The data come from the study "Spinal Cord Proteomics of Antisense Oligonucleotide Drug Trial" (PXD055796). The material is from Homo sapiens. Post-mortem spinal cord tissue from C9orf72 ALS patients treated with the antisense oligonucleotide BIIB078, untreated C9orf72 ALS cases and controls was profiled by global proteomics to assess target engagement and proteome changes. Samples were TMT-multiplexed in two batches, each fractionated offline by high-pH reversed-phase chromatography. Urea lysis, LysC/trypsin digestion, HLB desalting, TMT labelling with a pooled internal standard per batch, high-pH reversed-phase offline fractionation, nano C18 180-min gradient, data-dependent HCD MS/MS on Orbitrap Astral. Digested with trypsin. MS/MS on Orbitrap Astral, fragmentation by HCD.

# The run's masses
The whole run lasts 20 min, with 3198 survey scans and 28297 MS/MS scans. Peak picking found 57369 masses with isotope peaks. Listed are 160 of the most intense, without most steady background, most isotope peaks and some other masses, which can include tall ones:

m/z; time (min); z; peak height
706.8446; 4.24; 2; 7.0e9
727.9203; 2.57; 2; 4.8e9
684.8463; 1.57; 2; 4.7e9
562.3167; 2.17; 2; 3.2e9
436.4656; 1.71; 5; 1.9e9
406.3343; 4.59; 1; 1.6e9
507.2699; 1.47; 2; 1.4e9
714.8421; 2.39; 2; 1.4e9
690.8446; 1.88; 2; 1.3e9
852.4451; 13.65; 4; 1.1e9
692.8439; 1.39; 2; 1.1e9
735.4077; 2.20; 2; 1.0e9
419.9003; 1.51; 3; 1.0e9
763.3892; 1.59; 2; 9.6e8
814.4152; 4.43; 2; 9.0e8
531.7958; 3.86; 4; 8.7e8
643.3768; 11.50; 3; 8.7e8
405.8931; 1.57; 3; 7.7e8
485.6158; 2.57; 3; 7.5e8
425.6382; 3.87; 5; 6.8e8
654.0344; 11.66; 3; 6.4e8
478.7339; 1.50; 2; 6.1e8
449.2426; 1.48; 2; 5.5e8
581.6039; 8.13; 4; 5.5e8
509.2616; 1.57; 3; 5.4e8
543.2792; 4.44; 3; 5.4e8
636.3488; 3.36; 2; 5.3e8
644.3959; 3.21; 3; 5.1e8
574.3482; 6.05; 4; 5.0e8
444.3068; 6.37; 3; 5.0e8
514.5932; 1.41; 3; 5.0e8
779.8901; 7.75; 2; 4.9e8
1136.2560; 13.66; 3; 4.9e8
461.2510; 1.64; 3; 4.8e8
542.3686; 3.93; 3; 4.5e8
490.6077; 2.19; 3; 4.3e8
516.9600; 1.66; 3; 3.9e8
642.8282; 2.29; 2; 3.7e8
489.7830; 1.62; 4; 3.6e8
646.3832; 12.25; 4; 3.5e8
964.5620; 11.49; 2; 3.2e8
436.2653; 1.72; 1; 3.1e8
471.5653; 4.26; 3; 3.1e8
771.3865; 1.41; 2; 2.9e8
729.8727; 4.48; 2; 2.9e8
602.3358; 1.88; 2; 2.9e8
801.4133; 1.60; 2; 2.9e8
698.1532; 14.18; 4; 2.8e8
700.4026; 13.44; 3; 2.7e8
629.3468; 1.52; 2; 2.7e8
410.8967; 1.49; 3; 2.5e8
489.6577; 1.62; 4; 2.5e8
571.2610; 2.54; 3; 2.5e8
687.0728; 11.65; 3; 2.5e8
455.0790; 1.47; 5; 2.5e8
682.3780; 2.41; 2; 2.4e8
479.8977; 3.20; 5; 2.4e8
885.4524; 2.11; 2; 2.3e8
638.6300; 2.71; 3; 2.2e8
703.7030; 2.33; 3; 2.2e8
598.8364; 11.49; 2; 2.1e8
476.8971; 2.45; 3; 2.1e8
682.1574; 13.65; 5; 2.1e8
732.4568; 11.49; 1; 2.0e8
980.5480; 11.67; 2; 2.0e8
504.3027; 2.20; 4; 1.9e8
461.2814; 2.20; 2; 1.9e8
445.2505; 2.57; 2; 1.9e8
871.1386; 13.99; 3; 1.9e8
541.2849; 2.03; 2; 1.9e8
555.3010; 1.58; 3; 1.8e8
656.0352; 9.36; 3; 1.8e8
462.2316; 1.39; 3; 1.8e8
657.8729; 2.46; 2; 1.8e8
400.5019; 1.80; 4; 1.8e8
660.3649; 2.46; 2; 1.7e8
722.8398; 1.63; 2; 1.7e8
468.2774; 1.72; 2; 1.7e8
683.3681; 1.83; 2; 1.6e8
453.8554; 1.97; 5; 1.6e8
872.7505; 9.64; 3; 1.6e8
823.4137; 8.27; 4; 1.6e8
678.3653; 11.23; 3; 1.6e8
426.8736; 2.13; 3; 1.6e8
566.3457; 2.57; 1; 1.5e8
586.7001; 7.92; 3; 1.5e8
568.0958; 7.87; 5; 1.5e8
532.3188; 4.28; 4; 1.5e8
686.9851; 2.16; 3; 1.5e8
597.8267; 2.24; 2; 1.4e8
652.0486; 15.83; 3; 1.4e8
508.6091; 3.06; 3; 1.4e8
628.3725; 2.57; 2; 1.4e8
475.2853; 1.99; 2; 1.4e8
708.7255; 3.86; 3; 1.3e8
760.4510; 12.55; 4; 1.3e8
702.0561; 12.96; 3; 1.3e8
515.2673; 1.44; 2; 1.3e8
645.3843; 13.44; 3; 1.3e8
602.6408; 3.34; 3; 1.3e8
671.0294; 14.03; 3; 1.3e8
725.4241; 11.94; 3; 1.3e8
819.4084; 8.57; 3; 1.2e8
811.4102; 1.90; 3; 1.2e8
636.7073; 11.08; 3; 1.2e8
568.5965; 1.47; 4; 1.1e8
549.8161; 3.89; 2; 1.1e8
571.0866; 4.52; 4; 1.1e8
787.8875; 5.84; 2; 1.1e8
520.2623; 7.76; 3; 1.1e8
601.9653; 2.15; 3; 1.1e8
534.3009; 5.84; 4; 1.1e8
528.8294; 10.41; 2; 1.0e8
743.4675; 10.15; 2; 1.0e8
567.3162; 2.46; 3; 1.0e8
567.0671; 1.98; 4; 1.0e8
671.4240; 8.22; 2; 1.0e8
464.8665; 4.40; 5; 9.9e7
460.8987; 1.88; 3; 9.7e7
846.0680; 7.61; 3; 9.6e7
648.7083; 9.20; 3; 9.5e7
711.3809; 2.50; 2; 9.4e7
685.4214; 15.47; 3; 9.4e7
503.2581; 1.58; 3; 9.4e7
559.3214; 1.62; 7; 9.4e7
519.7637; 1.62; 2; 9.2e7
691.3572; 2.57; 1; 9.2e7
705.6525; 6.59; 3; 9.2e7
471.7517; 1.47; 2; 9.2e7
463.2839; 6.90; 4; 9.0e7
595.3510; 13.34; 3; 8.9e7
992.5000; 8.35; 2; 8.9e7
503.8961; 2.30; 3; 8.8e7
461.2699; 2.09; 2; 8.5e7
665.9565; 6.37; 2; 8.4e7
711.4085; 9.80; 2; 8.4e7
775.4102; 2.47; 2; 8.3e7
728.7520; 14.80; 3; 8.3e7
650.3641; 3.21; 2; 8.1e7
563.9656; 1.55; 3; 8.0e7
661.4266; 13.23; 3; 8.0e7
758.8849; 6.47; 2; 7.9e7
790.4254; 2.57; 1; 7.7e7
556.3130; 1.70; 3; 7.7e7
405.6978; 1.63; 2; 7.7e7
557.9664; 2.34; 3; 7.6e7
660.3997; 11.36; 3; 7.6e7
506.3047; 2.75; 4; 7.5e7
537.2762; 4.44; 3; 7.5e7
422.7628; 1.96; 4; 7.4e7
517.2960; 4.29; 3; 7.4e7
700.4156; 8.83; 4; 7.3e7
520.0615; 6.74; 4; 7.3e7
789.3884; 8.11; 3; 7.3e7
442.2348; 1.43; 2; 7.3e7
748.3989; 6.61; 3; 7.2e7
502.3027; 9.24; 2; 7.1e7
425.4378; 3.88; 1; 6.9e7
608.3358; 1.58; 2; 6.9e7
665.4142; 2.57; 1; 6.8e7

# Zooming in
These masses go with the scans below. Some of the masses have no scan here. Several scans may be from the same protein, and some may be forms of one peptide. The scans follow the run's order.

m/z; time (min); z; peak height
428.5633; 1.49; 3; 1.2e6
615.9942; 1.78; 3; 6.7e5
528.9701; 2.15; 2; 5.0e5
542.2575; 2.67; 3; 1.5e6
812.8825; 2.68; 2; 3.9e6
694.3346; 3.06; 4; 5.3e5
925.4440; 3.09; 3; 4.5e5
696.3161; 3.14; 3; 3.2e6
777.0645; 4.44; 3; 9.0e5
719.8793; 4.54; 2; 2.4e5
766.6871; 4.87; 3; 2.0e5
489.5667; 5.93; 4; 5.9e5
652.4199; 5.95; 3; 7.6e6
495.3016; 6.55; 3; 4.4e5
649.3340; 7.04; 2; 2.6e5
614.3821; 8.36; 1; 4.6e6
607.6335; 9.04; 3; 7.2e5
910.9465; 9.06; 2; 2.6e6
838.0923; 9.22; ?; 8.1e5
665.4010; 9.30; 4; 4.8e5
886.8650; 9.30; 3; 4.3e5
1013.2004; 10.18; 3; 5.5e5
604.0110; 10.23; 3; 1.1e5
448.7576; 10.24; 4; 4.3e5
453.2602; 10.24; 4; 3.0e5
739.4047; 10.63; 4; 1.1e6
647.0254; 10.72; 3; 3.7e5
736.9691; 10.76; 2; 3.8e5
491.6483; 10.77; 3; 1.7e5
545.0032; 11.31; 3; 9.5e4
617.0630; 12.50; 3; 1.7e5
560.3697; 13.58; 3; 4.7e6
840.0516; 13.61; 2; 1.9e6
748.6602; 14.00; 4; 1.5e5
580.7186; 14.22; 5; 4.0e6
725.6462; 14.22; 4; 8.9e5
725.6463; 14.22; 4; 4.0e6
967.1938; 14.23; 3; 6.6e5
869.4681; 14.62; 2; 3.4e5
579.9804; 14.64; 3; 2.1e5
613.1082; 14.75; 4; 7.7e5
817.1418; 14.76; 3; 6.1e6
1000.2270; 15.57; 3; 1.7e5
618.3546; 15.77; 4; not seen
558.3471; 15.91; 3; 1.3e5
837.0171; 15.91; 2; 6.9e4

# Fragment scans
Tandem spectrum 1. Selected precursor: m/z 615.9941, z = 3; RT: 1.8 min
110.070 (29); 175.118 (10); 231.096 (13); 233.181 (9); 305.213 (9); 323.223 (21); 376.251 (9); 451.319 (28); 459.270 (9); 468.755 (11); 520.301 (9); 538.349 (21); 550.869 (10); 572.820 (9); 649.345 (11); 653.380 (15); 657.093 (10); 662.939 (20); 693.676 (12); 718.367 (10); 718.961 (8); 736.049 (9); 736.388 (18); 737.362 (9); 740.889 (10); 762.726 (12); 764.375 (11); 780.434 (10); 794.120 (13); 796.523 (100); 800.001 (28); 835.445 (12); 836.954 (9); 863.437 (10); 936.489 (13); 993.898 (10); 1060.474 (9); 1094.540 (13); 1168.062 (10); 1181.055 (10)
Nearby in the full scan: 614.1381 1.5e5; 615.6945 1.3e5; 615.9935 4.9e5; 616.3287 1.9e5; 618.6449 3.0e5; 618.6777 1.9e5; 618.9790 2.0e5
ID: (tmtpro)-SQESVTEQDSK(tmtpro)
Confidence in the match: 0.99
Assignments: y1 (451.319), y2 (538.349), y3 (653.380), b2 (520.301), b3 (649.345), b4 (736.388), b5 (835.445), b6 (936.489), b4-H2O (718.367), cleaved tag (305.213)

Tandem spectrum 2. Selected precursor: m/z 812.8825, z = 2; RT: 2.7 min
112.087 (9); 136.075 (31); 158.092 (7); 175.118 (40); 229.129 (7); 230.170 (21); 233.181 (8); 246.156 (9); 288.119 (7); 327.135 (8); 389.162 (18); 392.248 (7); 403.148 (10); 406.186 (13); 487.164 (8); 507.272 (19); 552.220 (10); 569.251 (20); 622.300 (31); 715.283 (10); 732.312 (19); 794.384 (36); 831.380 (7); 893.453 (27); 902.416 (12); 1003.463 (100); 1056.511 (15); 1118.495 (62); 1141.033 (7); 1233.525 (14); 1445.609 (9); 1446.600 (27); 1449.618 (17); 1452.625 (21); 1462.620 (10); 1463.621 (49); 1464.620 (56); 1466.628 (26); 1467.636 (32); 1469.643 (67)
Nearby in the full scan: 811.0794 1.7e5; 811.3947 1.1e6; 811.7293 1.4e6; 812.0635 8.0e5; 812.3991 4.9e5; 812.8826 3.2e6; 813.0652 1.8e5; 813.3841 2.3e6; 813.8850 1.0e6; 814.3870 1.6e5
ID: (tmtpro)-SDDTAVYYC(cam)AR
Confidence in the match: 0.99
Assignments: y1 (175.118), y2 (246.156), y3 (406.186), y4 (569.251), y5 (732.312), y6 (831.380), y7 (902.416), y8 (1003.463), y9 (1118.495), y10 (1233.525), b1 (392.248), b2 (507.272), b3 (622.300), b5 (794.384), b6 (893.453), b7 (1056.511), y1-NH3 (158.092), y2-NH3 (229.129), y3-NH3 (389.162), y4-NH3 (552.220), y5-NH3 (715.283), int DTA (288.119), int YY (327.135), int DDTA (403.148), int YYC(cam) (487.164), immonium R-NH3 (112.087), immonium Y (136.075)

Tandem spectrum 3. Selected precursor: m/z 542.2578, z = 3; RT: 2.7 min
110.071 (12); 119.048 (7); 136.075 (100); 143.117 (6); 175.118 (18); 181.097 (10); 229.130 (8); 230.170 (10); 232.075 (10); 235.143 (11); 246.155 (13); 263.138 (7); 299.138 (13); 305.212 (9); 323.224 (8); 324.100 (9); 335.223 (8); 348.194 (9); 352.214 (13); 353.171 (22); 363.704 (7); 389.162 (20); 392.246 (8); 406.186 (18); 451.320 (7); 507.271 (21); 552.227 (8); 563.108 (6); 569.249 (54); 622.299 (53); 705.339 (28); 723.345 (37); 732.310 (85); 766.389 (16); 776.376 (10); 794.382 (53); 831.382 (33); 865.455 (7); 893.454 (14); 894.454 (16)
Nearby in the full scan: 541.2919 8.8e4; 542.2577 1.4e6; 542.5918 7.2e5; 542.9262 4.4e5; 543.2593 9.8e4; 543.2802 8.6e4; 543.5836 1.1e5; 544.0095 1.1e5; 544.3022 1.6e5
Same neutral mass as scan 2, at another charge and at about the same time. The peaks in common include that scan's b5, b6, y1, y2, y3, y4, y5 and y6.
ID: (tmtpro)-SDDTAVYYC(cam)AR
Confidence in the match: 0.99
Assignments: y1 (175.118), y2 (246.155), y3 (406.186), y4 (569.249), y5 (732.310), y6 (831.382), b1 (392.246), b2 (507.271), b3 (622.299), b4 (723.345), b5 (794.382), b6 (893.454), y2-NH3 (229.130), y3-NH3 (389.162), y4-NH3 (552.227), b4-H2O (705.339), b5-H2O (776.376), a5 (766.389), a6 (865.455), int C(cam)A (232.075), int VY-CO (235.143), int VY (263.138), int YC(cam) (324.100), immonium Y (136.075), cleaved tag (305.212), b6 13C (894.454)

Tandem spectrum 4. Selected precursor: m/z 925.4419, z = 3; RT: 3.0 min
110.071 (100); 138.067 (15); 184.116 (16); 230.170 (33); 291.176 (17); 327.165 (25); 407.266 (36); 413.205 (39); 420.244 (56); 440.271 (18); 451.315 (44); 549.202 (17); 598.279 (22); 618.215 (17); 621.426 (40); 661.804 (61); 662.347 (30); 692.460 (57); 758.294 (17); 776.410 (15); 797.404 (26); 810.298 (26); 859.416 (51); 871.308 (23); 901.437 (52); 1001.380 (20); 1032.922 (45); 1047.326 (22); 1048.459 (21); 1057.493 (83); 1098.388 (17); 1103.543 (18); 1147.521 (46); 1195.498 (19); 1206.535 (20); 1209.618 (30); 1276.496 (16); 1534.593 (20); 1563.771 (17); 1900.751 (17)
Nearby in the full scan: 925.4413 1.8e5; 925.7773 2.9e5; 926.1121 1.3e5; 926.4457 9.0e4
ID: (tmtpro)-DQGGYTMHQDQEGDTDAGLK(tmtpro)
Confidence in the match: 0.90
Assignments: y1 (451.315), y3 (621.426), y4 (692.460), y9 (1209.618), y13^2+ (859.416), b1 (420.244), b4 (662.347), b7 (1057.493), b9^2+ (661.804), y12-NH3 (1563.771), b16-H2O^2+ (1032.922), immonium H (110.071)

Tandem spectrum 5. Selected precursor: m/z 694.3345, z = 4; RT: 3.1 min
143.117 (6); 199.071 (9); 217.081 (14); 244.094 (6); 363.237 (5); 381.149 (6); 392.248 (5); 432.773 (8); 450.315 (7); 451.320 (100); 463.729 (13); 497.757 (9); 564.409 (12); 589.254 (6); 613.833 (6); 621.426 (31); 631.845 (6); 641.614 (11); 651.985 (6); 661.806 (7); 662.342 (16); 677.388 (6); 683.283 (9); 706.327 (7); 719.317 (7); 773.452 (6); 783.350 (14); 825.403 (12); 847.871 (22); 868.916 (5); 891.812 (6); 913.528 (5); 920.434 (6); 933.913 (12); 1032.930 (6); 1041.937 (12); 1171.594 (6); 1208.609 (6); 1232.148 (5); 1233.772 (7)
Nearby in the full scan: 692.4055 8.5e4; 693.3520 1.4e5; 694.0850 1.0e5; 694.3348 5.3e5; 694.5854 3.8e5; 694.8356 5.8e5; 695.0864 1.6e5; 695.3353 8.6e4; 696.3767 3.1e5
Same neutral mass as scan 4, in a different charge state and at about the same time. Shared peaks include that scan's b4, b9^2+, y1 and y3.
ID: (tmtpro)-DQGGYTMHQDQEGDTDAGLK(tmtpro)
Confidence in the match: 0.99
Assignments: y1 (451.320), y2 (564.409), y3 (621.426), b4 (662.342), b5 (825.403), b9^2+ (661.806), b10^2+ (719.317), b11^2+ (783.350), b12^2+ (847.871), b16^2+ (1041.937), b16-H2O^2+ (1032.930), a1 (392.248), int DT-H2O (199.071), int DT (217.081), int QD (244.094), int HQD (381.149)

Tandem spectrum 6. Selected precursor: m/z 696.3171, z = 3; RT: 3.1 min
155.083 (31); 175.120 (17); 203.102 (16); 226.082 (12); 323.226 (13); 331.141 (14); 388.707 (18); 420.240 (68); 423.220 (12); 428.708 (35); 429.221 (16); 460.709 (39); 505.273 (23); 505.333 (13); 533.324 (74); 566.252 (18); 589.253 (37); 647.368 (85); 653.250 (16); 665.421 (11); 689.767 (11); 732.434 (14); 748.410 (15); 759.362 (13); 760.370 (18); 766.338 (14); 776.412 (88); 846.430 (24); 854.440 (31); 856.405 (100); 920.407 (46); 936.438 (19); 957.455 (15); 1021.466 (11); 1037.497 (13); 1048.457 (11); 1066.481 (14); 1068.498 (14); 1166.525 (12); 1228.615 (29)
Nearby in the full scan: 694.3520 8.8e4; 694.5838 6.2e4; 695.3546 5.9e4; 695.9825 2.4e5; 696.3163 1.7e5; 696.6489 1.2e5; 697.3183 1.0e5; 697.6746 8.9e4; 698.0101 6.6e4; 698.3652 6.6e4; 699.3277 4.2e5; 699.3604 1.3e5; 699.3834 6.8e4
ID: unidentified

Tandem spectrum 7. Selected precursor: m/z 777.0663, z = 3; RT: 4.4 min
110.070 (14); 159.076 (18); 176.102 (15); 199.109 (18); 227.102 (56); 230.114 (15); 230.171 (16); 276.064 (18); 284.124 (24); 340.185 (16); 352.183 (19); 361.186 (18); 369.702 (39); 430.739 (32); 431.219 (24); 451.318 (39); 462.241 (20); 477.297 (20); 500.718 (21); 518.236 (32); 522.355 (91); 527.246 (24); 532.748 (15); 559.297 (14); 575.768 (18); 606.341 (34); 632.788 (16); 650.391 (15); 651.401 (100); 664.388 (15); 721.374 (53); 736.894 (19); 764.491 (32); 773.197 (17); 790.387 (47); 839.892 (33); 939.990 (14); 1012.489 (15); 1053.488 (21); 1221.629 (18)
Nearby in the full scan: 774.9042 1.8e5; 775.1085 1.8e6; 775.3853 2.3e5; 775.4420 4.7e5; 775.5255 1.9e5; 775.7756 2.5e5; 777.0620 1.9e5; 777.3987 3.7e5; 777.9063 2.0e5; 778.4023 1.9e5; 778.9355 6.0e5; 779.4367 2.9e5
ID: (tmtpro)-ATEDC(cam)ATGATGPELEAK(tmtpro)
Confidence in the match: 0.99
Assignments: y1 (451.318), y2 (522.355), y3 (651.401), y4 (764.491), b2 (477.297), b3 (606.341), b4 (721.374), b7 (1053.488), int ATG (230.114), int GPE (284.124), int PEL (340.185)

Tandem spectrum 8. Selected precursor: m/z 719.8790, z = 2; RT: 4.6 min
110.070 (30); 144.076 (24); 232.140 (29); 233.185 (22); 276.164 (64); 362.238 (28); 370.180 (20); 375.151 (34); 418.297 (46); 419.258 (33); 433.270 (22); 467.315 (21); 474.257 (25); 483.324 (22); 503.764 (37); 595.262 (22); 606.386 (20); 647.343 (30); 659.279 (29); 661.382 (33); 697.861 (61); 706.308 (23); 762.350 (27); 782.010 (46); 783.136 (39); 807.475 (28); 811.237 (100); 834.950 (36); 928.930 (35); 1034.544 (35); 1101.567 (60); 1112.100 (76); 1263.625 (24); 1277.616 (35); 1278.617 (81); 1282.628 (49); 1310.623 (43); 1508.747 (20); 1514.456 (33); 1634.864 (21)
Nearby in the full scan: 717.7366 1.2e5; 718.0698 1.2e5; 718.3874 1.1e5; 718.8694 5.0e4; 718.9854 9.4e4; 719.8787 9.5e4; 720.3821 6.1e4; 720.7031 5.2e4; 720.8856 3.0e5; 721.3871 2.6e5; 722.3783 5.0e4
ID: (tmtpro)-NELMLEETR
Confidence in the match: 0.90
Assignments: y2 (276.164), y5 (647.343), b1 (419.258), b3 (661.382), b6 (1034.544)

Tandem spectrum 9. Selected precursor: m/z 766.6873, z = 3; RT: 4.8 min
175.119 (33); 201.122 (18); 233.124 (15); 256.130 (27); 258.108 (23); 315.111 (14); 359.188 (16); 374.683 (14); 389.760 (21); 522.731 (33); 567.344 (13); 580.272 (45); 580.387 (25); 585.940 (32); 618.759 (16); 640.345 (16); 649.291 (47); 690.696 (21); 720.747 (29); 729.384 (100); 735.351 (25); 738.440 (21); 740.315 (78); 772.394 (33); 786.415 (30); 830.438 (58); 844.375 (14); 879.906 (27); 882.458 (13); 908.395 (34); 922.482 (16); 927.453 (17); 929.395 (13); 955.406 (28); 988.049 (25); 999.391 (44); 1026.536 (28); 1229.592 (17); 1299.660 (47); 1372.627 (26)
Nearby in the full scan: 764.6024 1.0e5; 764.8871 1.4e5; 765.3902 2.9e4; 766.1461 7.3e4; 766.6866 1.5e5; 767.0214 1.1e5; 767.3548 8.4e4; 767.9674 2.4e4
ID: (tmtpro)-C(cam)N(deam)C(cam)VC(cam)PGTVDTPSLQER
Confidence in the match: 0.85
Assignments: y1 (175.119), y6 (729.384), y7 (830.438), y12 (1299.660), b2 (580.272), b3 (740.315), b5 (999.391), y8-H2O (927.453), y9-H2O (1026.536), y16-H2O^2+ (908.395), int TV (201.122), int PGT (256.130), int QE (258.108), int C(cam)PG (315.111)

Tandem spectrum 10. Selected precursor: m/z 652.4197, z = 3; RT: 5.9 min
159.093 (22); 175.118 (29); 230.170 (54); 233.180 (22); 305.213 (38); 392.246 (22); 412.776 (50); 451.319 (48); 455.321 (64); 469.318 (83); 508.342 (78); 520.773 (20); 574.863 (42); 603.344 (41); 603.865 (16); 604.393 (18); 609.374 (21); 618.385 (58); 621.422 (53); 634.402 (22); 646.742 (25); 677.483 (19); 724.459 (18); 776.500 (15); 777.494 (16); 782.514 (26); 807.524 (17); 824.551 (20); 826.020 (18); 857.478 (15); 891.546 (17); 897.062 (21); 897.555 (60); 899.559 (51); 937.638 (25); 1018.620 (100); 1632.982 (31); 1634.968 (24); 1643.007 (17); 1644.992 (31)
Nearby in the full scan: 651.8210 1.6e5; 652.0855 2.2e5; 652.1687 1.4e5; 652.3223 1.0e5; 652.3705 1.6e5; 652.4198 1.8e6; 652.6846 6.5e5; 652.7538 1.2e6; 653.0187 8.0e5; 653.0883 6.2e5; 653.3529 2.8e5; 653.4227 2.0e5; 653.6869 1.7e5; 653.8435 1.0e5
ID: (tmtpro)-SK(tmtpro)LPNSVLGK(tmtpro)
Confidence in the match: 0.99
Assignments: y1 (451.319), y2 (508.342), y3 (621.422), y5 (807.524), y7 (1018.620), y9^2+ (782.514), b1 (392.246), b2 (824.551), b2^2+ (412.776), b3 (937.638), b3^2+ (469.318), b5^2+ (574.863), b6^2+ (618.385), b8^2+ (724.459), y3-NH3 (604.393), b6-H2O^2+ (609.374), precursor-NH3^3+ (646.742), cleaved tag (305.213)

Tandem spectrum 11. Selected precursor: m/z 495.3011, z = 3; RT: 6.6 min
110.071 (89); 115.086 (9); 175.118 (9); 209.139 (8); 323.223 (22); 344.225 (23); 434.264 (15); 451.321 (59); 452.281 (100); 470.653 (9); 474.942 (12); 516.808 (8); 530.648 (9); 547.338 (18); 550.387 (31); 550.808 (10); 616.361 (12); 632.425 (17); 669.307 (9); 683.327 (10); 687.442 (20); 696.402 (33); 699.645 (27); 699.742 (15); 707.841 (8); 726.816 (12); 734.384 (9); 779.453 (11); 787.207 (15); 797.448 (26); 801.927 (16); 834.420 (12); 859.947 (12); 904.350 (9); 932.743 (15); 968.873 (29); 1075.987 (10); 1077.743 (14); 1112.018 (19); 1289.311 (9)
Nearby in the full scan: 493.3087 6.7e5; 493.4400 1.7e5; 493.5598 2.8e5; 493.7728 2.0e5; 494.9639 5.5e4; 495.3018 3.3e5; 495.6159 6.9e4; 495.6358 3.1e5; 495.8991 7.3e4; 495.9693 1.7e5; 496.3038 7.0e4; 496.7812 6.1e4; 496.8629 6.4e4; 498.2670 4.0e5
ID: (tmtpro)-FPFTHVK(tmtpro)
Confidence in the match: 0.98
Assignments: y1 (451.321), y2 (550.387), y3 (687.442), y3^2+ (344.225), y6^2+ (516.808), b1 (452.281), b3 (696.402), b4 (797.448), immonium H (110.071)

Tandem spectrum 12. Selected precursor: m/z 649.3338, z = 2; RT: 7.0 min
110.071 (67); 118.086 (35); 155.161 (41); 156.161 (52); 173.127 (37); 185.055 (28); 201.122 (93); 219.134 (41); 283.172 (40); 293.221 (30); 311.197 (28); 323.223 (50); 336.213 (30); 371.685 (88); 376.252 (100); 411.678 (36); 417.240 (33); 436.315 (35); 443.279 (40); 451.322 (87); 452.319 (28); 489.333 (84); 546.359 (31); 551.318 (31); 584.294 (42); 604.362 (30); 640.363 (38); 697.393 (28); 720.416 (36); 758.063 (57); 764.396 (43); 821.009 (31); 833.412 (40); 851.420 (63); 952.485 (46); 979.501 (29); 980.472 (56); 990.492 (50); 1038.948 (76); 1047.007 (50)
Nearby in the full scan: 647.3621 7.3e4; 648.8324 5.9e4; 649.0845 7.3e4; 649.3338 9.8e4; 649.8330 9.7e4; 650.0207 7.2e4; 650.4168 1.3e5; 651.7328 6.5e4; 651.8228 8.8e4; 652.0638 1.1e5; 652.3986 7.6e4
ID: (tmtpro)-ALDC(cam)SEVTV
Confidence in the match: 0.99
Assignments: y1 (118.086), y2 (219.134), b1 (376.252), b2 (489.333), b3 (604.362), b4 (764.396), b5 (851.420), b6 (980.472), y2-H2O (201.122), b5-H2O (833.412)

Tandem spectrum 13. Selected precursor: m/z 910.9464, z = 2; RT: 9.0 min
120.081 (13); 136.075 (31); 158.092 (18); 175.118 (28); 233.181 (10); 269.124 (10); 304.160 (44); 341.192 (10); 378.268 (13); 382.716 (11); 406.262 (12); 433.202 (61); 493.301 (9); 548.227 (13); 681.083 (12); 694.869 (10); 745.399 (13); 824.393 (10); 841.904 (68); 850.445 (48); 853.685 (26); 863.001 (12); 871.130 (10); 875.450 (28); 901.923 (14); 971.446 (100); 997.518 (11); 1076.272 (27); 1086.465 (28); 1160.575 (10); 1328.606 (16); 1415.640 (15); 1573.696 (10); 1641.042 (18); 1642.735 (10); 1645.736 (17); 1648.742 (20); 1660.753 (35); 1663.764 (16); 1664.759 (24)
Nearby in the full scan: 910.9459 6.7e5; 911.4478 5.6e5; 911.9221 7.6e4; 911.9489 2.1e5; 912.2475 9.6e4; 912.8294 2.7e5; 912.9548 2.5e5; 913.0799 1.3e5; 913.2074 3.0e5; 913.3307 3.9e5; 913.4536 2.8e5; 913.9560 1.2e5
ID: (tmtpro)-TSLEDFYLDEER
Confidence in the match: 0.99
Assignments: y1 (175.118), y2 (304.160), y3 (433.202), y4 (548.227), y6 (824.393), y7 (971.446), y8 (1086.465), y10 (1328.606), y11 (1415.640), b1 (406.262), b2 (493.301), b5 (850.445), b6 (997.518), b7 (1160.575), y1-NH3 (158.092), a1 (378.268), immonium F (120.081), immonium Y (136.075)

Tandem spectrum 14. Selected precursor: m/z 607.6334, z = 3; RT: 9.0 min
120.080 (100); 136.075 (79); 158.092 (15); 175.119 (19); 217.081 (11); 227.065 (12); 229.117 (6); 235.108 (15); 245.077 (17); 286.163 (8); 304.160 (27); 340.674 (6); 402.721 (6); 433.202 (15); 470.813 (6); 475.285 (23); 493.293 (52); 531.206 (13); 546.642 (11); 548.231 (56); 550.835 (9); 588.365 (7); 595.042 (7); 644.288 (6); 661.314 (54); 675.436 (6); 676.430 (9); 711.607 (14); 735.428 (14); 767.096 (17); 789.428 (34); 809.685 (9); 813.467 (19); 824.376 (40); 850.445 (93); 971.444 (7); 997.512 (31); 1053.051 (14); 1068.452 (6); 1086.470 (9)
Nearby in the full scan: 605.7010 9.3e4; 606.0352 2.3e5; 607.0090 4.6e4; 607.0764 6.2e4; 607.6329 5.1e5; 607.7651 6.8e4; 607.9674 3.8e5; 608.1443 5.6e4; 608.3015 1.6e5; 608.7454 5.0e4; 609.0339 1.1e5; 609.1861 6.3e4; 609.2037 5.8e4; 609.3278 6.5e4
The same neutral mass as scan 13, in a different charge state and at about the same time. Shared peaks include scan 13's b6, y1, y2, y3, y4, y6, y7 and y8.
ID: (tmtpro)-TSLEDFYLDEER
Confidence in the match: 0.99
Assignments: y1 (175.119), y2 (304.160), y3 (433.202), y4 (548.231), y5 (661.314), y6 (824.376), y7 (971.444), y8 (1086.470), b2 (493.293), b5 (850.445), b6 (997.512), y1-NH3 (158.092), y4-NH3 (531.206), y5-NH3 (644.288), y8-H2O (1068.452), b2-H2O (475.285), b3-H2O (588.365), int ED-CO (217.081), int ED-H2O (227.065), int LD (229.117), int ED (245.077), immonium F (120.080), immonium Y (136.075)

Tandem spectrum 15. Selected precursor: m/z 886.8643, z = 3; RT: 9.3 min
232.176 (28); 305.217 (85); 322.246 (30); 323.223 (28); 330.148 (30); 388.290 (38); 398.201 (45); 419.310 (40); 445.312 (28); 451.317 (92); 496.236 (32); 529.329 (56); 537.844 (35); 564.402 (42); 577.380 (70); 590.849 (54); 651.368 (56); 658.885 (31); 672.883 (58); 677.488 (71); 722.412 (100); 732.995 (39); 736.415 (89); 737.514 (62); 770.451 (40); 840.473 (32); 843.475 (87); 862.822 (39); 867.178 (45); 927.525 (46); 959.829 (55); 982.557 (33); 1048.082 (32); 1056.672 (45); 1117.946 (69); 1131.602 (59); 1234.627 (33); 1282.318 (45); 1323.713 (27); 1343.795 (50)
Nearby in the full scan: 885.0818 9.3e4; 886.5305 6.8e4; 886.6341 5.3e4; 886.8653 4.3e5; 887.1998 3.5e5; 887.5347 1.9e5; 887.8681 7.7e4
ID: (tmtpro)-K(tmtpro)PMTNYQIPQTALLK(tmtpro)
Confidence in the match: 0.99
Assignments: y1 (451.317), y2 (564.402), y3 (677.488), y7^2+ (537.844), b1 (737.514), b5^2+ (590.849), b7^2+ (736.415), b13^2+ (1048.082), y7-H2O (1056.672), y7-NH3^2+ (529.329), b12-H2O^2+ (982.557), int PMT (330.148), int PQTA (398.201)

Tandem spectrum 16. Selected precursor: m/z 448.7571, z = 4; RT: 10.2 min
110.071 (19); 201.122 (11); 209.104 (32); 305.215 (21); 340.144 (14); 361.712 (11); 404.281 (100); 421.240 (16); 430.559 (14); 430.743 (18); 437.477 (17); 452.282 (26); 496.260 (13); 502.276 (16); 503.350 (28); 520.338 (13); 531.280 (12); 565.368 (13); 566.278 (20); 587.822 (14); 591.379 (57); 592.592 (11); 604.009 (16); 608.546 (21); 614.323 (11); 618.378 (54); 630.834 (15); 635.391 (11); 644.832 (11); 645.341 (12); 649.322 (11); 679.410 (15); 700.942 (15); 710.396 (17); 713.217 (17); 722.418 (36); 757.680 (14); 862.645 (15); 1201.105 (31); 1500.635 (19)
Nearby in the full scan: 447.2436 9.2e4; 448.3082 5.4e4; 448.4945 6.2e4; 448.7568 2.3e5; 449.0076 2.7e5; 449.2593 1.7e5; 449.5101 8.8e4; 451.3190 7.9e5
ID: (tmtpro)-VVDLMAHMAS(-h2o)K(tmtpro)
Confidence in the match: 0.90
Assignments: y2 (520.338), y3 (591.379), y4 (722.418), y4^2+ (361.712), y7^2+ (531.280), y8^2+ (587.822), y9^2+ (645.341), y9^3+ (430.559), b1 (404.281), b2 (503.350), b3 (618.378), y5-H2O^2+ (421.240), int AH (209.104), int MAH (340.144), immonium H (110.071), cleaved tag (305.215)

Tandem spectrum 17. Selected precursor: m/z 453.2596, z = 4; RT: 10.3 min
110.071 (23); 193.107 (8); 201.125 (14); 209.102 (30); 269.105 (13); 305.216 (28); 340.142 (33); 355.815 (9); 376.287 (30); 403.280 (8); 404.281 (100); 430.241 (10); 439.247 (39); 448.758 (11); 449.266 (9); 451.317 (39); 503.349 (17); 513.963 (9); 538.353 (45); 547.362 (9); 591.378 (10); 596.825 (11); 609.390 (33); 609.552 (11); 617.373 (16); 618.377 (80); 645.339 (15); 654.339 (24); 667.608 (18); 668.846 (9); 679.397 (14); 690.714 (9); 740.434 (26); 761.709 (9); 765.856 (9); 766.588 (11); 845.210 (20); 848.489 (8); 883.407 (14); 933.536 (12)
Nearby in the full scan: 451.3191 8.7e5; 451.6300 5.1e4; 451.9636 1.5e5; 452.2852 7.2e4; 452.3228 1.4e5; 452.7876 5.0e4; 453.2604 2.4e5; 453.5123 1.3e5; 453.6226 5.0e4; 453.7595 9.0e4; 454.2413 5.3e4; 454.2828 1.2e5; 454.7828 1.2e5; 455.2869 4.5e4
Compared with scan 16, the neutral mass is about 18.01 Da heavier. Shared peaks include that scan's b1, b2 and b3. Moved by the same mass, divided by the ion's charge: that scan's y2 to 538.353, y3 to 609.390, y4 to 740.434, y8^2+ to 596.825, y9^2+ to 654.339.
ID: (tmtpro)-VVDLMAHMASK(tmtpro)
Confidence in the match: 0.99
Assignments: y1 (451.317), y2 (538.353), y3 (609.390), y4 (740.434), y5^2+ (439.247), y8^2+ (596.825), y9^2+ (654.339), b1 (404.281), b2 (503.349), b3 (618.377), b6 (933.536), y3-H2O (591.378), y5-H2O^2+ (430.241), y9-H2O^2+ (645.339), a1 (376.287), precursor-H2O^4+ (448.758), int AH (209.102), int HM (269.105), int MAH (340.142), immonium H (110.071), cleaved tag (305.216)

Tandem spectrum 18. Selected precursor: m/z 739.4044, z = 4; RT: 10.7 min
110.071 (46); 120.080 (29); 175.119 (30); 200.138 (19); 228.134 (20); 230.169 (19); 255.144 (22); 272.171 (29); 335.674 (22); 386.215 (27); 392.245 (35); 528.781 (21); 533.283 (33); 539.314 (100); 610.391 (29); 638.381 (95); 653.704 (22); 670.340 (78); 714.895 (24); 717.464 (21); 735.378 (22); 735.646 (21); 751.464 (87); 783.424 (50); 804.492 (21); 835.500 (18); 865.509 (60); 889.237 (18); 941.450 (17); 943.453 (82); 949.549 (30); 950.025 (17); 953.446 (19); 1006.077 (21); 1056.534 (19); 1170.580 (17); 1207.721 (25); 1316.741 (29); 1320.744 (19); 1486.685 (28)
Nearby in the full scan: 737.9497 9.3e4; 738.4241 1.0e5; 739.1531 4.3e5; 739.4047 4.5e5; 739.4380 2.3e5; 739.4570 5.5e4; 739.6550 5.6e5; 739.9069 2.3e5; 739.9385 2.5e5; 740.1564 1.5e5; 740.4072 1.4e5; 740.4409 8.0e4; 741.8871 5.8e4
ID: (tmtpro)-SFVLNLGK(tmtpro)DSNNLC(cam)LHFNPR at M+1
Confidence in the match: 0.99
Assignments: y1 (175.119), y2 (272.171), y3 (386.215), y4 (533.283), y5 (670.340), y5^2+ (335.674), y6 (783.424), y7 (943.453), y8 (1056.534), y9 (1170.580), y12 (1486.685), b1 (392.245), b2 (539.314), b3 (638.381), b4 (751.464), b5 (865.509), b10^2+ (835.500), b13^2+ (1006.077), y2-NH3 (255.144), a3 (610.391), int LN-CO (200.138), int LN (228.134), immonium H (110.071), immonium F (120.080)

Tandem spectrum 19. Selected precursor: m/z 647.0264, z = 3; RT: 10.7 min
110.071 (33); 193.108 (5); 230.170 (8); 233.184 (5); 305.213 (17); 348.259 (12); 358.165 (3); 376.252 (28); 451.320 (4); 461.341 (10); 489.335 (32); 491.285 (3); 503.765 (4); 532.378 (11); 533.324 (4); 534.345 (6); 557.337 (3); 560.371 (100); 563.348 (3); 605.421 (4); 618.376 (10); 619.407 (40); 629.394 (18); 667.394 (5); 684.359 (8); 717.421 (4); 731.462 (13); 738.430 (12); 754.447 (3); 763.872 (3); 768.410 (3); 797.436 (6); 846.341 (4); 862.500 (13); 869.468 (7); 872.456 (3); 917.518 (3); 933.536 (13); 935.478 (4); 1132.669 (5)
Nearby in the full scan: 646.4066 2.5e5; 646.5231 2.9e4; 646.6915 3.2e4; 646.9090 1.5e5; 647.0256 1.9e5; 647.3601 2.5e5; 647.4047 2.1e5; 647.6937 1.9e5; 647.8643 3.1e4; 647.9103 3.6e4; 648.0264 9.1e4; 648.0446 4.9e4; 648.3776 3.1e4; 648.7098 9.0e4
Compared with scan 17, this peptide measures about 129.05 Da heavier. The peaks in common include that scan's b3 and b6. Shifted by that mass, divided by the ion's charge: that scan's y2 to 667.394 (y3 here), y3 to 738.430 (y4 here), y4 to 869.468 (y5 here), y5^2+ to 503.765 (y6^2+ here).
ID: (tmtpro)-VVDLMAHMASK(tmtpro)E
Confidence in the match: 0.99
Assignments: y3 (667.394), y4 (738.430), y5 (869.468), y6^2+ (503.765), b3 (618.376), b4 (731.462), b5 (862.500), b6 (933.536), immonium H (110.071), cleaved tag (305.213)

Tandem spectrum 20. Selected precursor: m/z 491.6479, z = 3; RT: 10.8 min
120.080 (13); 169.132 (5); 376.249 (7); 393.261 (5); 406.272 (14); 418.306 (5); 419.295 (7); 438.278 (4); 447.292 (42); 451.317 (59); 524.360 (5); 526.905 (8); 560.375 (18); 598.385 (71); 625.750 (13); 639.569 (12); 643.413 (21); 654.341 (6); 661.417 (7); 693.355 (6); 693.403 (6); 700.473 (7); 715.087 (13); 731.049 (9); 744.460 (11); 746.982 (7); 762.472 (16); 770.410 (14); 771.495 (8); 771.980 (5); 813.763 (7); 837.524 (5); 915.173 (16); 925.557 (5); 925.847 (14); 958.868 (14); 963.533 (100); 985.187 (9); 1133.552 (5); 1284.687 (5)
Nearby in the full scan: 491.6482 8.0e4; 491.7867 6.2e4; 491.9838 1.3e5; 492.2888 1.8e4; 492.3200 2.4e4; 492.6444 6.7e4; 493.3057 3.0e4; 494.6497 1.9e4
ID: (tmtpro)-AALTTLFK(tmtpro)
Confidence in the match: 0.99
Assignments: y1 (451.317), y2 (598.385), b1 (376.249), b2 (447.292), b3 (560.375), b4 (661.417), b5 (762.472), b4-H2O (643.413), b5-H2O (744.460), a2 (419.295), immonium F (120.080)

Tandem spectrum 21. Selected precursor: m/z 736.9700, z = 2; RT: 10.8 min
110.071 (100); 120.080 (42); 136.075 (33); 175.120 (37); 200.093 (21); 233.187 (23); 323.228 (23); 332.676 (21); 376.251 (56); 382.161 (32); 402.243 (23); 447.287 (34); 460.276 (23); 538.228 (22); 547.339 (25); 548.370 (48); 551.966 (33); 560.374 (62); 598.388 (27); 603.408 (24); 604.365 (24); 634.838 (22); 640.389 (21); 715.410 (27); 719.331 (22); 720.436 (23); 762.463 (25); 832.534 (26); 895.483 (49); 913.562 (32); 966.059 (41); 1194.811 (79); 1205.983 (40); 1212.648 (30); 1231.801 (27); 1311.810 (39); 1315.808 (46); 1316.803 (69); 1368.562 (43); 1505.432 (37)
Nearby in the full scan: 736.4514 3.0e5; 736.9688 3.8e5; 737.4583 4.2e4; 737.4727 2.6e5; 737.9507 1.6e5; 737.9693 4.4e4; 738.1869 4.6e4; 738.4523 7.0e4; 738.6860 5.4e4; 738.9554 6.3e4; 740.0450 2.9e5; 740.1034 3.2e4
The same neutral mass as scan 20, at another charge and at about the same time. The peaks in common include scan 20's b1, b2, b3, b5 and y2.
ID: (tmtpro)-AALTTLFK(tmtpro)
Confidence in the match: 0.95
Assignments: y2 (598.388), y5 (913.562), b1 (376.251), b2 (447.287), b3 (560.374), b5 (762.463), immonium F (120.080)

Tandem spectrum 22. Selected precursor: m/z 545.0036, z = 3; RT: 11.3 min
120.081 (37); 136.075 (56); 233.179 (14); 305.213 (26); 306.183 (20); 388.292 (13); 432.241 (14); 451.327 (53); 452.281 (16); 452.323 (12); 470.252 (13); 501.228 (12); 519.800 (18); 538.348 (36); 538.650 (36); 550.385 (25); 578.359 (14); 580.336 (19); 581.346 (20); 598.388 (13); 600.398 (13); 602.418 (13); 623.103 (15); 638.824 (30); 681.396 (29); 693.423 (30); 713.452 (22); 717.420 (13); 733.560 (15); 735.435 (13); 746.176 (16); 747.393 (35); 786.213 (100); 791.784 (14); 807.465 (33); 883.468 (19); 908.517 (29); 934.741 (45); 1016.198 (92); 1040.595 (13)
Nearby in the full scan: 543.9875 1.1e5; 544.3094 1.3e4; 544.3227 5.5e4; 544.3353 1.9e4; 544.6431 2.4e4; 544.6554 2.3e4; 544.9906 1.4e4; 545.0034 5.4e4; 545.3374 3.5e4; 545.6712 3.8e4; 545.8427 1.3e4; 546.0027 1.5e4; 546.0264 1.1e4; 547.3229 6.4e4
ID: (tmtpro)-FQINIYVK(tmtpro)
Confidence in the match: 0.99
Assignments: y2 (550.385), y3 (713.452), b1 (452.281), b2 (580.336), b3 (693.423), b4 (807.465), immonium F (120.081), immonium Y (136.075), cleaved tag (305.213)

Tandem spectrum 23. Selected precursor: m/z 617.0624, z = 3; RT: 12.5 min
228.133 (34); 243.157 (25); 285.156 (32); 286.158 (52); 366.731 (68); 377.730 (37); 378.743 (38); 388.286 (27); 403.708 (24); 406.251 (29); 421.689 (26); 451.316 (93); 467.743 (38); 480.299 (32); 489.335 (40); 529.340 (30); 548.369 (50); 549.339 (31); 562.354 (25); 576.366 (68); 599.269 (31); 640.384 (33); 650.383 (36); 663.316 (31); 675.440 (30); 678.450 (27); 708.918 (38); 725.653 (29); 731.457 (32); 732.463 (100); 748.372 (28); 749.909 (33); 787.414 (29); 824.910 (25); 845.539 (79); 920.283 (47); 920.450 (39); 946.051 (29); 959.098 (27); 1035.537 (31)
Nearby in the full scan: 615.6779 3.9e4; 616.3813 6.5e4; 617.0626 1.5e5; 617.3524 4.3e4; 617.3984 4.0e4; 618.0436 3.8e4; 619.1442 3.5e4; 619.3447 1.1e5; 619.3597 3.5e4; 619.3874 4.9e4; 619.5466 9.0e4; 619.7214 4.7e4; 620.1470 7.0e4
ID: (tmtpro)-SIAVGLNVLVQK(tmtpro)
Confidence in the match: 0.99
Assignments: y1 (451.316), y3 (678.450), b3 (576.366), b4 (675.440), b5 (732.463), b6 (845.539), y2-NH3 (562.354), a3 (548.369), int AVG (228.133), int GLN (285.156)

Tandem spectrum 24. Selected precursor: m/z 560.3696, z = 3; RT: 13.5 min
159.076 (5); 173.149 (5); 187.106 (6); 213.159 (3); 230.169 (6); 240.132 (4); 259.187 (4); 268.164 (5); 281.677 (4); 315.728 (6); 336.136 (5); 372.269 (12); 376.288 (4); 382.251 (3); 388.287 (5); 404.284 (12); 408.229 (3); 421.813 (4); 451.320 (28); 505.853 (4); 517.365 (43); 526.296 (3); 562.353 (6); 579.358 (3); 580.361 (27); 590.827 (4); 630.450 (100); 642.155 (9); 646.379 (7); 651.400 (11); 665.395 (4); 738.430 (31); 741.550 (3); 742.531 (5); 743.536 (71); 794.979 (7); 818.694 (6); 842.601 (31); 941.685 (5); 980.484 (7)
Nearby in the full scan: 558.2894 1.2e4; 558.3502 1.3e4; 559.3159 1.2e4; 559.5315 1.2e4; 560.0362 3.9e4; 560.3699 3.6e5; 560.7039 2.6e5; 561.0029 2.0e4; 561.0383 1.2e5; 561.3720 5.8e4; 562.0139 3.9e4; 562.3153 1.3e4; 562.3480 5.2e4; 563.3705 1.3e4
ID: (tmtpro)-VLILVVSAEK(tmtpro)
Confidence in the match: 0.99
Assignments: y1 (451.320), y2 (580.361), y3 (651.400), y4 (738.430), b1 (404.284), b2 (517.365), b3 (630.450), b4 (743.536), b5 (842.601), y2-H2O (562.353), y2-H2O^2+ (281.677), a1 (376.288), int SA (159.076), int VS (187.106), int LV (213.159)

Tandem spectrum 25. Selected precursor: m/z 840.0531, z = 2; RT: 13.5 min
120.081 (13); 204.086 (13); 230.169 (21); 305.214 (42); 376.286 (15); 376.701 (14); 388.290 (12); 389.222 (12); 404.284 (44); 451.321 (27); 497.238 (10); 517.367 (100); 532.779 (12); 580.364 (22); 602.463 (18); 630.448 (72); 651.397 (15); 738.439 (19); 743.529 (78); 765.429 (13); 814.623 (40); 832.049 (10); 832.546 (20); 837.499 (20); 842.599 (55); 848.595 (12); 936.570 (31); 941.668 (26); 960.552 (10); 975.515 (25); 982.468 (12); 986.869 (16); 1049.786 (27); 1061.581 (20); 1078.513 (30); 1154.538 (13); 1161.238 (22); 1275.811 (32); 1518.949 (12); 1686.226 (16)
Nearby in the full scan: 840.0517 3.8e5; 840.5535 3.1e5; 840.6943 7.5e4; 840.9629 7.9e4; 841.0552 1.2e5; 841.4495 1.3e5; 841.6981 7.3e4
The same neutral mass as scan 24, at another charge and at about the same time. The peaks in common include scan 24's b2, b3, b4, b5, y1, y2, y3 and y4.
ID: (tmtpro)-VLILVVSAEK(tmtpro)
Confidence in the match: 0.99
Assignments: y1 (451.321), y2 (580.364), y3 (651.397), y4 (738.439), y5 (837.499), y6 (936.570), y9 (1275.811), b1 (404.284), b2 (517.367), b3 (630.448), b4 (743.529), b5 (842.599), b6 (941.668), a1 (376.286), a3 (602.463), cleaved tag (305.214)

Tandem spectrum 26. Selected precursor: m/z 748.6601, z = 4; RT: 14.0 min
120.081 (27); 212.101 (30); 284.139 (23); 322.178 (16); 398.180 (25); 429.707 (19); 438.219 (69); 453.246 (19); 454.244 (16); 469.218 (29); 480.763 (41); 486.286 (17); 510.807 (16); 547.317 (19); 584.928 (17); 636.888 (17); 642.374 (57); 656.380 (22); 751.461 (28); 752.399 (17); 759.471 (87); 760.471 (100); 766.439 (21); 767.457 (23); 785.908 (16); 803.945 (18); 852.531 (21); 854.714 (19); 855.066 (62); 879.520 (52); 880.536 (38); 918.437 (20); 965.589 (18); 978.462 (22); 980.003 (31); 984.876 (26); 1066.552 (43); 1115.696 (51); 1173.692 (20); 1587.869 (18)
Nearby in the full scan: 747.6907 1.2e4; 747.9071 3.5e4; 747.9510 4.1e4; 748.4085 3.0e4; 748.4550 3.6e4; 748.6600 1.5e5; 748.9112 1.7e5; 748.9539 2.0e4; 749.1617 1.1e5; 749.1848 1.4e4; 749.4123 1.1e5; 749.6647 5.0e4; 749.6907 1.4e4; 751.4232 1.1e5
ID: (tmtpro)-HDNFGIVEGLMTTVHAITATQK(tmtpro)
Confidence in the match: 0.60
Assignments: y4 (751.461), y6 (965.589), y8 (1173.692), y9^2+ (636.888), b5^2+ (438.219), y12-H2O (1587.869), b5-NH3^2+ (429.707), immonium F (120.081)

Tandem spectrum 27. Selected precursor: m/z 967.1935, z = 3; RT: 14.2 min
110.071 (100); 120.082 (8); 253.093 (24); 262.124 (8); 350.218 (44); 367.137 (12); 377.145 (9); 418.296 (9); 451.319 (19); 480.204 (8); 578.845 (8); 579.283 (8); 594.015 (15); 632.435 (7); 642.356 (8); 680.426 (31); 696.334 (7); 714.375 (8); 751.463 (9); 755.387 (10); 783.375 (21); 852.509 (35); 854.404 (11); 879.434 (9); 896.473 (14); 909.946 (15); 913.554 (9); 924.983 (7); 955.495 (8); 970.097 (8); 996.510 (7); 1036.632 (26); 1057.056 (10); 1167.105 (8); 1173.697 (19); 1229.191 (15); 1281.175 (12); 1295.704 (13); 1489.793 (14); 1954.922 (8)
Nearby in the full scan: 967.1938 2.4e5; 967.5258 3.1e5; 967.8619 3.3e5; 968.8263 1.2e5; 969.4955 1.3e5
ID: VIHDNFGIVEGLMTTVHAITATQK(tmtpro)
Confidence in the match: 0.90
Assignments: y1 (451.319), y3 (680.426), y4 (751.463), y5 (852.509), y7 (1036.632), y8 (1173.697), y22^3+ (896.473), b3 (350.218), b5 (579.283), b7 (783.375), b8-NH3 (879.434), a7 (755.387), int HD (253.093), int HDN (367.137), int DNF (377.145), immonium H (110.071), immonium F (120.082)

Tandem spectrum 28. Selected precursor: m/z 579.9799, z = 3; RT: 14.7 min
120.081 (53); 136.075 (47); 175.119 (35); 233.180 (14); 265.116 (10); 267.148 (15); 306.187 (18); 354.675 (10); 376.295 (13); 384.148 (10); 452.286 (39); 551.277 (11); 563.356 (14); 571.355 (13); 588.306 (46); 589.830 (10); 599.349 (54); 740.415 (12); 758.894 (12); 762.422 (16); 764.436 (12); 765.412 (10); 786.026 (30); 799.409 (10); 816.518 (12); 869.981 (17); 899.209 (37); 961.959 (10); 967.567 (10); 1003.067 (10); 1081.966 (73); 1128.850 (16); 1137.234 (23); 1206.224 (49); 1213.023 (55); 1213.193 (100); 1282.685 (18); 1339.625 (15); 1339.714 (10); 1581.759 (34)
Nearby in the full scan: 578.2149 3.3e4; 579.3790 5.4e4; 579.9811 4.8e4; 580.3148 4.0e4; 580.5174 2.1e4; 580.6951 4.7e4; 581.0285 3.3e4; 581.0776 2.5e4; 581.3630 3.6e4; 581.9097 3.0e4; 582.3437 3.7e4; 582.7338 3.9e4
ID: (tmtpro)-FFYQFLLGNER
Confidence in the match: 0.98
Assignments: y1 (175.119), y5 (588.306), b1 (452.286), b2 (599.349), b3 (762.422), a2 (571.355), immonium F (120.081), immonium Y (136.075)

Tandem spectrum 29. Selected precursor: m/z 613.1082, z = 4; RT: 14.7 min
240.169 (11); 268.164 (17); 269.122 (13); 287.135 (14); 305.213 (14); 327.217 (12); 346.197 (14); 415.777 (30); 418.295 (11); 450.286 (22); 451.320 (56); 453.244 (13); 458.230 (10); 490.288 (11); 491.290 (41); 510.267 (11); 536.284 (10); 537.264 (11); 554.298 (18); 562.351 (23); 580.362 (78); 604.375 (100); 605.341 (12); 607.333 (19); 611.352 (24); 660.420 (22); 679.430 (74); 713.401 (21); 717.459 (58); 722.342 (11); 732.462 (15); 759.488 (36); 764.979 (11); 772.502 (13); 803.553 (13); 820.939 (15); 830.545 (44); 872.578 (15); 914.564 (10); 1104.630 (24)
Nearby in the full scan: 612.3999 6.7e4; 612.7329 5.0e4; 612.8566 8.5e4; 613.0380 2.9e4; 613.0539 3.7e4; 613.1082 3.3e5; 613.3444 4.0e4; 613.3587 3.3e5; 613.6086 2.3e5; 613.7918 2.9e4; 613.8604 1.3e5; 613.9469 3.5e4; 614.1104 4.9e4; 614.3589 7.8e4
ID: (tmtpro)-WLLLC(cam)NPGLAELIAEK(tmtpro) at M+1
Confidence in the match: 0.85
Assignments: y1 (451.320), y2 (580.362), y15^4+ (490.288), b1 (491.290), b2 (604.375), b3 (717.459), b4 (830.545), b6 (1104.630), y2-H2O (562.351), int PGL (268.164), int NPG (269.122), cleaved tag (305.213)

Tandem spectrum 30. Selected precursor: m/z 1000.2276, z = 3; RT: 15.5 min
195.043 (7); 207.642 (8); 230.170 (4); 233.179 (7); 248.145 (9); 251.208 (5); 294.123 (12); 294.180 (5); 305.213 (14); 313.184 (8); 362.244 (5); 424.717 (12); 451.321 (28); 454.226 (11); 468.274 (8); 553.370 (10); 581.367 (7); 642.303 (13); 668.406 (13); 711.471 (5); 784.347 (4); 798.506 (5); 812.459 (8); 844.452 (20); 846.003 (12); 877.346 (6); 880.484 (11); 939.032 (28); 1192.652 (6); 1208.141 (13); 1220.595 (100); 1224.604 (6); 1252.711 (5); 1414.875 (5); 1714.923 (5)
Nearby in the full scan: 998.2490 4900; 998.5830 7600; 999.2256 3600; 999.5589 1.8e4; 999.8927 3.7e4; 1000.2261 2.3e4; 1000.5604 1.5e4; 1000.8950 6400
ID: no reliable match

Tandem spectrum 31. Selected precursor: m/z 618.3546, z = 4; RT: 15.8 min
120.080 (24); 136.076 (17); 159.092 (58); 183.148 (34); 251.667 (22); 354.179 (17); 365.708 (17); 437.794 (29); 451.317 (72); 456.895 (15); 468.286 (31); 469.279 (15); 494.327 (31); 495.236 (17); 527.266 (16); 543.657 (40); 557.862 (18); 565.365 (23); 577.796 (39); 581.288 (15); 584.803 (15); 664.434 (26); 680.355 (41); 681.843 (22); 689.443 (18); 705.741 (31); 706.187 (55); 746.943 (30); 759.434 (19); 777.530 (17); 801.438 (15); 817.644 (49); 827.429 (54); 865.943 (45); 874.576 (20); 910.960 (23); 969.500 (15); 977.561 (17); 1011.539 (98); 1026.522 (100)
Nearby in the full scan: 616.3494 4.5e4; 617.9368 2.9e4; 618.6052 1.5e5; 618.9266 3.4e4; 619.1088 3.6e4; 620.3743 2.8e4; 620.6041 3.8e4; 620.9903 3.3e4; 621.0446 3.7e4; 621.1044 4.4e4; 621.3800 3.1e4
ID: (tmtpro)-YPDFAAGWALSIPLVNK(tmtpro)
Confidence in the match: 0.99
Assignments: y1 (451.317), y2 (565.365), y3 (664.434), y4 (777.530), y5 (874.576), y5^2+ (437.794), y6^2+ (494.327), b1 (468.286), b3 (680.355), b4 (827.429), b6 (969.500), b7 (1026.522), immonium F (120.080), immonium Y (136.076), immonium W (159.092)

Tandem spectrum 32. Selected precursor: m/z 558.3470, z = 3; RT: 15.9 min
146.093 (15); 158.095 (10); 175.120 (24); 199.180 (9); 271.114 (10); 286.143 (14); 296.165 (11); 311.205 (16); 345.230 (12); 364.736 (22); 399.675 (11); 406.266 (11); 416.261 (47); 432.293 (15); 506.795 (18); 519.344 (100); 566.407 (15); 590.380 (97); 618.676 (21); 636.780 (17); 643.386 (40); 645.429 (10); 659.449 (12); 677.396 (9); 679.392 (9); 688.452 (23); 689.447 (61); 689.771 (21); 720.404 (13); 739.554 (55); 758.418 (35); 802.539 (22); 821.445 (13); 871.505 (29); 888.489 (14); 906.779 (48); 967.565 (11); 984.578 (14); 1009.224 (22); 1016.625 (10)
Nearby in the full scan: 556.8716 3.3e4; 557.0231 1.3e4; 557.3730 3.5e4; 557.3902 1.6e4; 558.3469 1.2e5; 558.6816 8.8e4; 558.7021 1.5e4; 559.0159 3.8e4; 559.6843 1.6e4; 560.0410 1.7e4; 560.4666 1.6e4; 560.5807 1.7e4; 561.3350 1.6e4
ID: (tmtpro)-TLAVLLDNILQR
Confidence in the match: 0.99
Assignments: y1 (175.120), y3 (416.261), y5 (643.386), y6 (758.418), y7 (871.505), y8 (984.578), b1 (406.266), b2 (519.344), b3 (590.380), b4 (689.447), b5 (802.539), y1-NH3 (158.095), y8-NH3 (967.565)

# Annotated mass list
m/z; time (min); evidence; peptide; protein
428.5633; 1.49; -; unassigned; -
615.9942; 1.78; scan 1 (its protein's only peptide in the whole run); (tmtpro)-SQESVTEQDSK(tmtpro); IGKC (or a close relative) (rests on one peptide)
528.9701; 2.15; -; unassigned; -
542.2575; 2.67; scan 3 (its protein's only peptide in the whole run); (tmtpro)-SDDTAVYYC(cam)AR; IGHV1-2 (or a close relative) (rests on one peptide)
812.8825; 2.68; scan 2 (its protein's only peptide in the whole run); (tmtpro)-SDDTAVYYC(cam)AR; IGHV1-2 (or a close relative) (rests on one peptide)
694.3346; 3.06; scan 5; (tmtpro)-DQGGYTMHQDQEGDTDAGLK(tmtpro); MAPT
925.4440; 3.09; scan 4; (tmtpro)-DQGGYTMHQDQEGDTDAGLK(tmtpro); MAPT
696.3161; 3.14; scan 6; unassigned; -
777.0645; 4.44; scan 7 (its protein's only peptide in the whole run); (tmtpro)-ATEDC(cam)ATGATGPELEAK(tmtpro); PALM3 (rests on one peptide)
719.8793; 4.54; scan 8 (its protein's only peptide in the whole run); (tmtpro)-NELMLEETR; DCAF6 (rests on one peptide)
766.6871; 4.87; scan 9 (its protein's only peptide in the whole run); (tmtpro)-C(cam)N(deam)C(cam)VC(cam)PGTVDTPSLQER; BDH2 (rests on one peptide)
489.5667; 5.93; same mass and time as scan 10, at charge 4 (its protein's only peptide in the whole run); (tmtpro)-SK(tmtpro)LPNSVLGK(tmtpro); EHD3 (or a close relative) (rests on one peptide)
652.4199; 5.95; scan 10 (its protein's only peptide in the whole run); (tmtpro)-SK(tmtpro)LPNSVLGK(tmtpro); EHD3 (or a close relative) (rests on one peptide)
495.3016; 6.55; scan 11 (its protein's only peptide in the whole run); (tmtpro)-FPFTHVK(tmtpro); CRKL (rests on one peptide)
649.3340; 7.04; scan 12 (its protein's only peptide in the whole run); (tmtpro)-ALDC(cam)SEVTV; NAPRT (rests on one peptide)
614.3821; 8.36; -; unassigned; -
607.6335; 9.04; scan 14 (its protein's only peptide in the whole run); (tmtpro)-TSLEDFYLDEER; SERPINF1 (rests on one peptide)
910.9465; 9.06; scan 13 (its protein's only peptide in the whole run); (tmtpro)-TSLEDFYLDEER; SERPINF1 (rests on one peptide)
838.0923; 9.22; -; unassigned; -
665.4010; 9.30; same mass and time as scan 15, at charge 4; (tmtpro)-K(tmtpro)PMTNYQIPQTALLK(tmtpro); VPS52
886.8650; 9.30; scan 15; (tmtpro)-K(tmtpro)PMTNYQIPQTALLK(tmtpro); VPS52
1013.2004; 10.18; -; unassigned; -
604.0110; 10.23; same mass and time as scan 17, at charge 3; (tmtpro)-VVDLMAHMASK(tmtpro); GAPDH
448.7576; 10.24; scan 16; (tmtpro)-VVDLMAHMAS(-h2o)K(tmtpro); GAPDH
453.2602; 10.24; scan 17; (tmtpro)-VVDLMAHMASK(tmtpro); GAPDH
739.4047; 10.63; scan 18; (tmtpro)-SFVLNLGK(tmtpro)DSNNLC(cam)LHFNPR at M+1; LGALS1
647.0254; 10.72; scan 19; (tmtpro)-VVDLMAHMASK(tmtpro)E; GAPDH
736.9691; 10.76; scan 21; (tmtpro)-AALTTLFK(tmtpro); CNDP2
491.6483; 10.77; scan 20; (tmtpro)-AALTTLFK(tmtpro); CNDP2
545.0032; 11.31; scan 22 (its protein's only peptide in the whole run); (tmtpro)-FQINIYVK(tmtpro); SCARB2 (rests on one peptide)
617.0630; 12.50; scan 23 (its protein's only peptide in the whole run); (tmtpro)-SIAVGLNVLVQK(tmtpro); SFXN5 (rests on one peptide)
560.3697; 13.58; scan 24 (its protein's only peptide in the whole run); (tmtpro)-VLILVVSAEK(tmtpro); MVD (rests on one peptide)
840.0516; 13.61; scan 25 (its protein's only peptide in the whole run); (tmtpro)-VLILVVSAEK(tmtpro); MVD (rests on one peptide)
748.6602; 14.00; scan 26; (tmtpro)-HDNFGIVEGLMTTVHAITATQK(tmtpro) (uncertain); GAPDH, if the peptide is right
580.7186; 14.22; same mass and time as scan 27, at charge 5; VIHDNFGIVEGLMTTVHAITATQK(tmtpro); GAPDH
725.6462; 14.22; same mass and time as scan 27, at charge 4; VIHDNFGIVEGLMTTVHAITATQK(tmtpro); GAPDH
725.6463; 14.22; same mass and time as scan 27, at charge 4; VIHDNFGIVEGLMTTVHAITATQK(tmtpro); GAPDH
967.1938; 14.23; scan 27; VIHDNFGIVEGLMTTVHAITATQK(tmtpro); GAPDH
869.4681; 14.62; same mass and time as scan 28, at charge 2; (tmtpro)-FFYQFLLGNER; VPS52
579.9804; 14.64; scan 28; (tmtpro)-FFYQFLLGNER; VPS52
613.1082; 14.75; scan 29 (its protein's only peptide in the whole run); (tmtpro)-WLLLC(cam)NPGLAELIAEK(tmtpro) at M+1; PYGL (rests on one peptide)
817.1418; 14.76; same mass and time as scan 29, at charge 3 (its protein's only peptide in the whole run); (tmtpro)-WLLLC(cam)NPGLAELIAEK(tmtpro) at M+1; PYGL (rests on one peptide)
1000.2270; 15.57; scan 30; unassigned; -
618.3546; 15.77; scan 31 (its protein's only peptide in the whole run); (tmtpro)-YPDFAAGWALSIPLVNK(tmtpro); B3GLCT (rests on one peptide)
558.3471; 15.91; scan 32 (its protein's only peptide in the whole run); (tmtpro)-TLAVLLDNILQR; MGAT5 (rests on one peptide)
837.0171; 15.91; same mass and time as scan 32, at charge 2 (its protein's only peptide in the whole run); (tmtpro)-TLAVLLDNILQR; MGAT5 (rests on one peptide)

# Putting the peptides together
- Scans 15 and 28: 2 peptides of Vacuolar protein sorting-associated protein 52 homolog (VPS52, Q8N1B4). These scans cover residues 251-265 and 268-278 of its 723 residues.
- Scans 16, 17, 19 and 27: 3 peptides of Glyceraldehyde-3-phosphate dehydrogenase (GAPDH, P04406). These scans cover residues 163-186 and 324-335 of its 335 residues. Scan 26 may belong here too.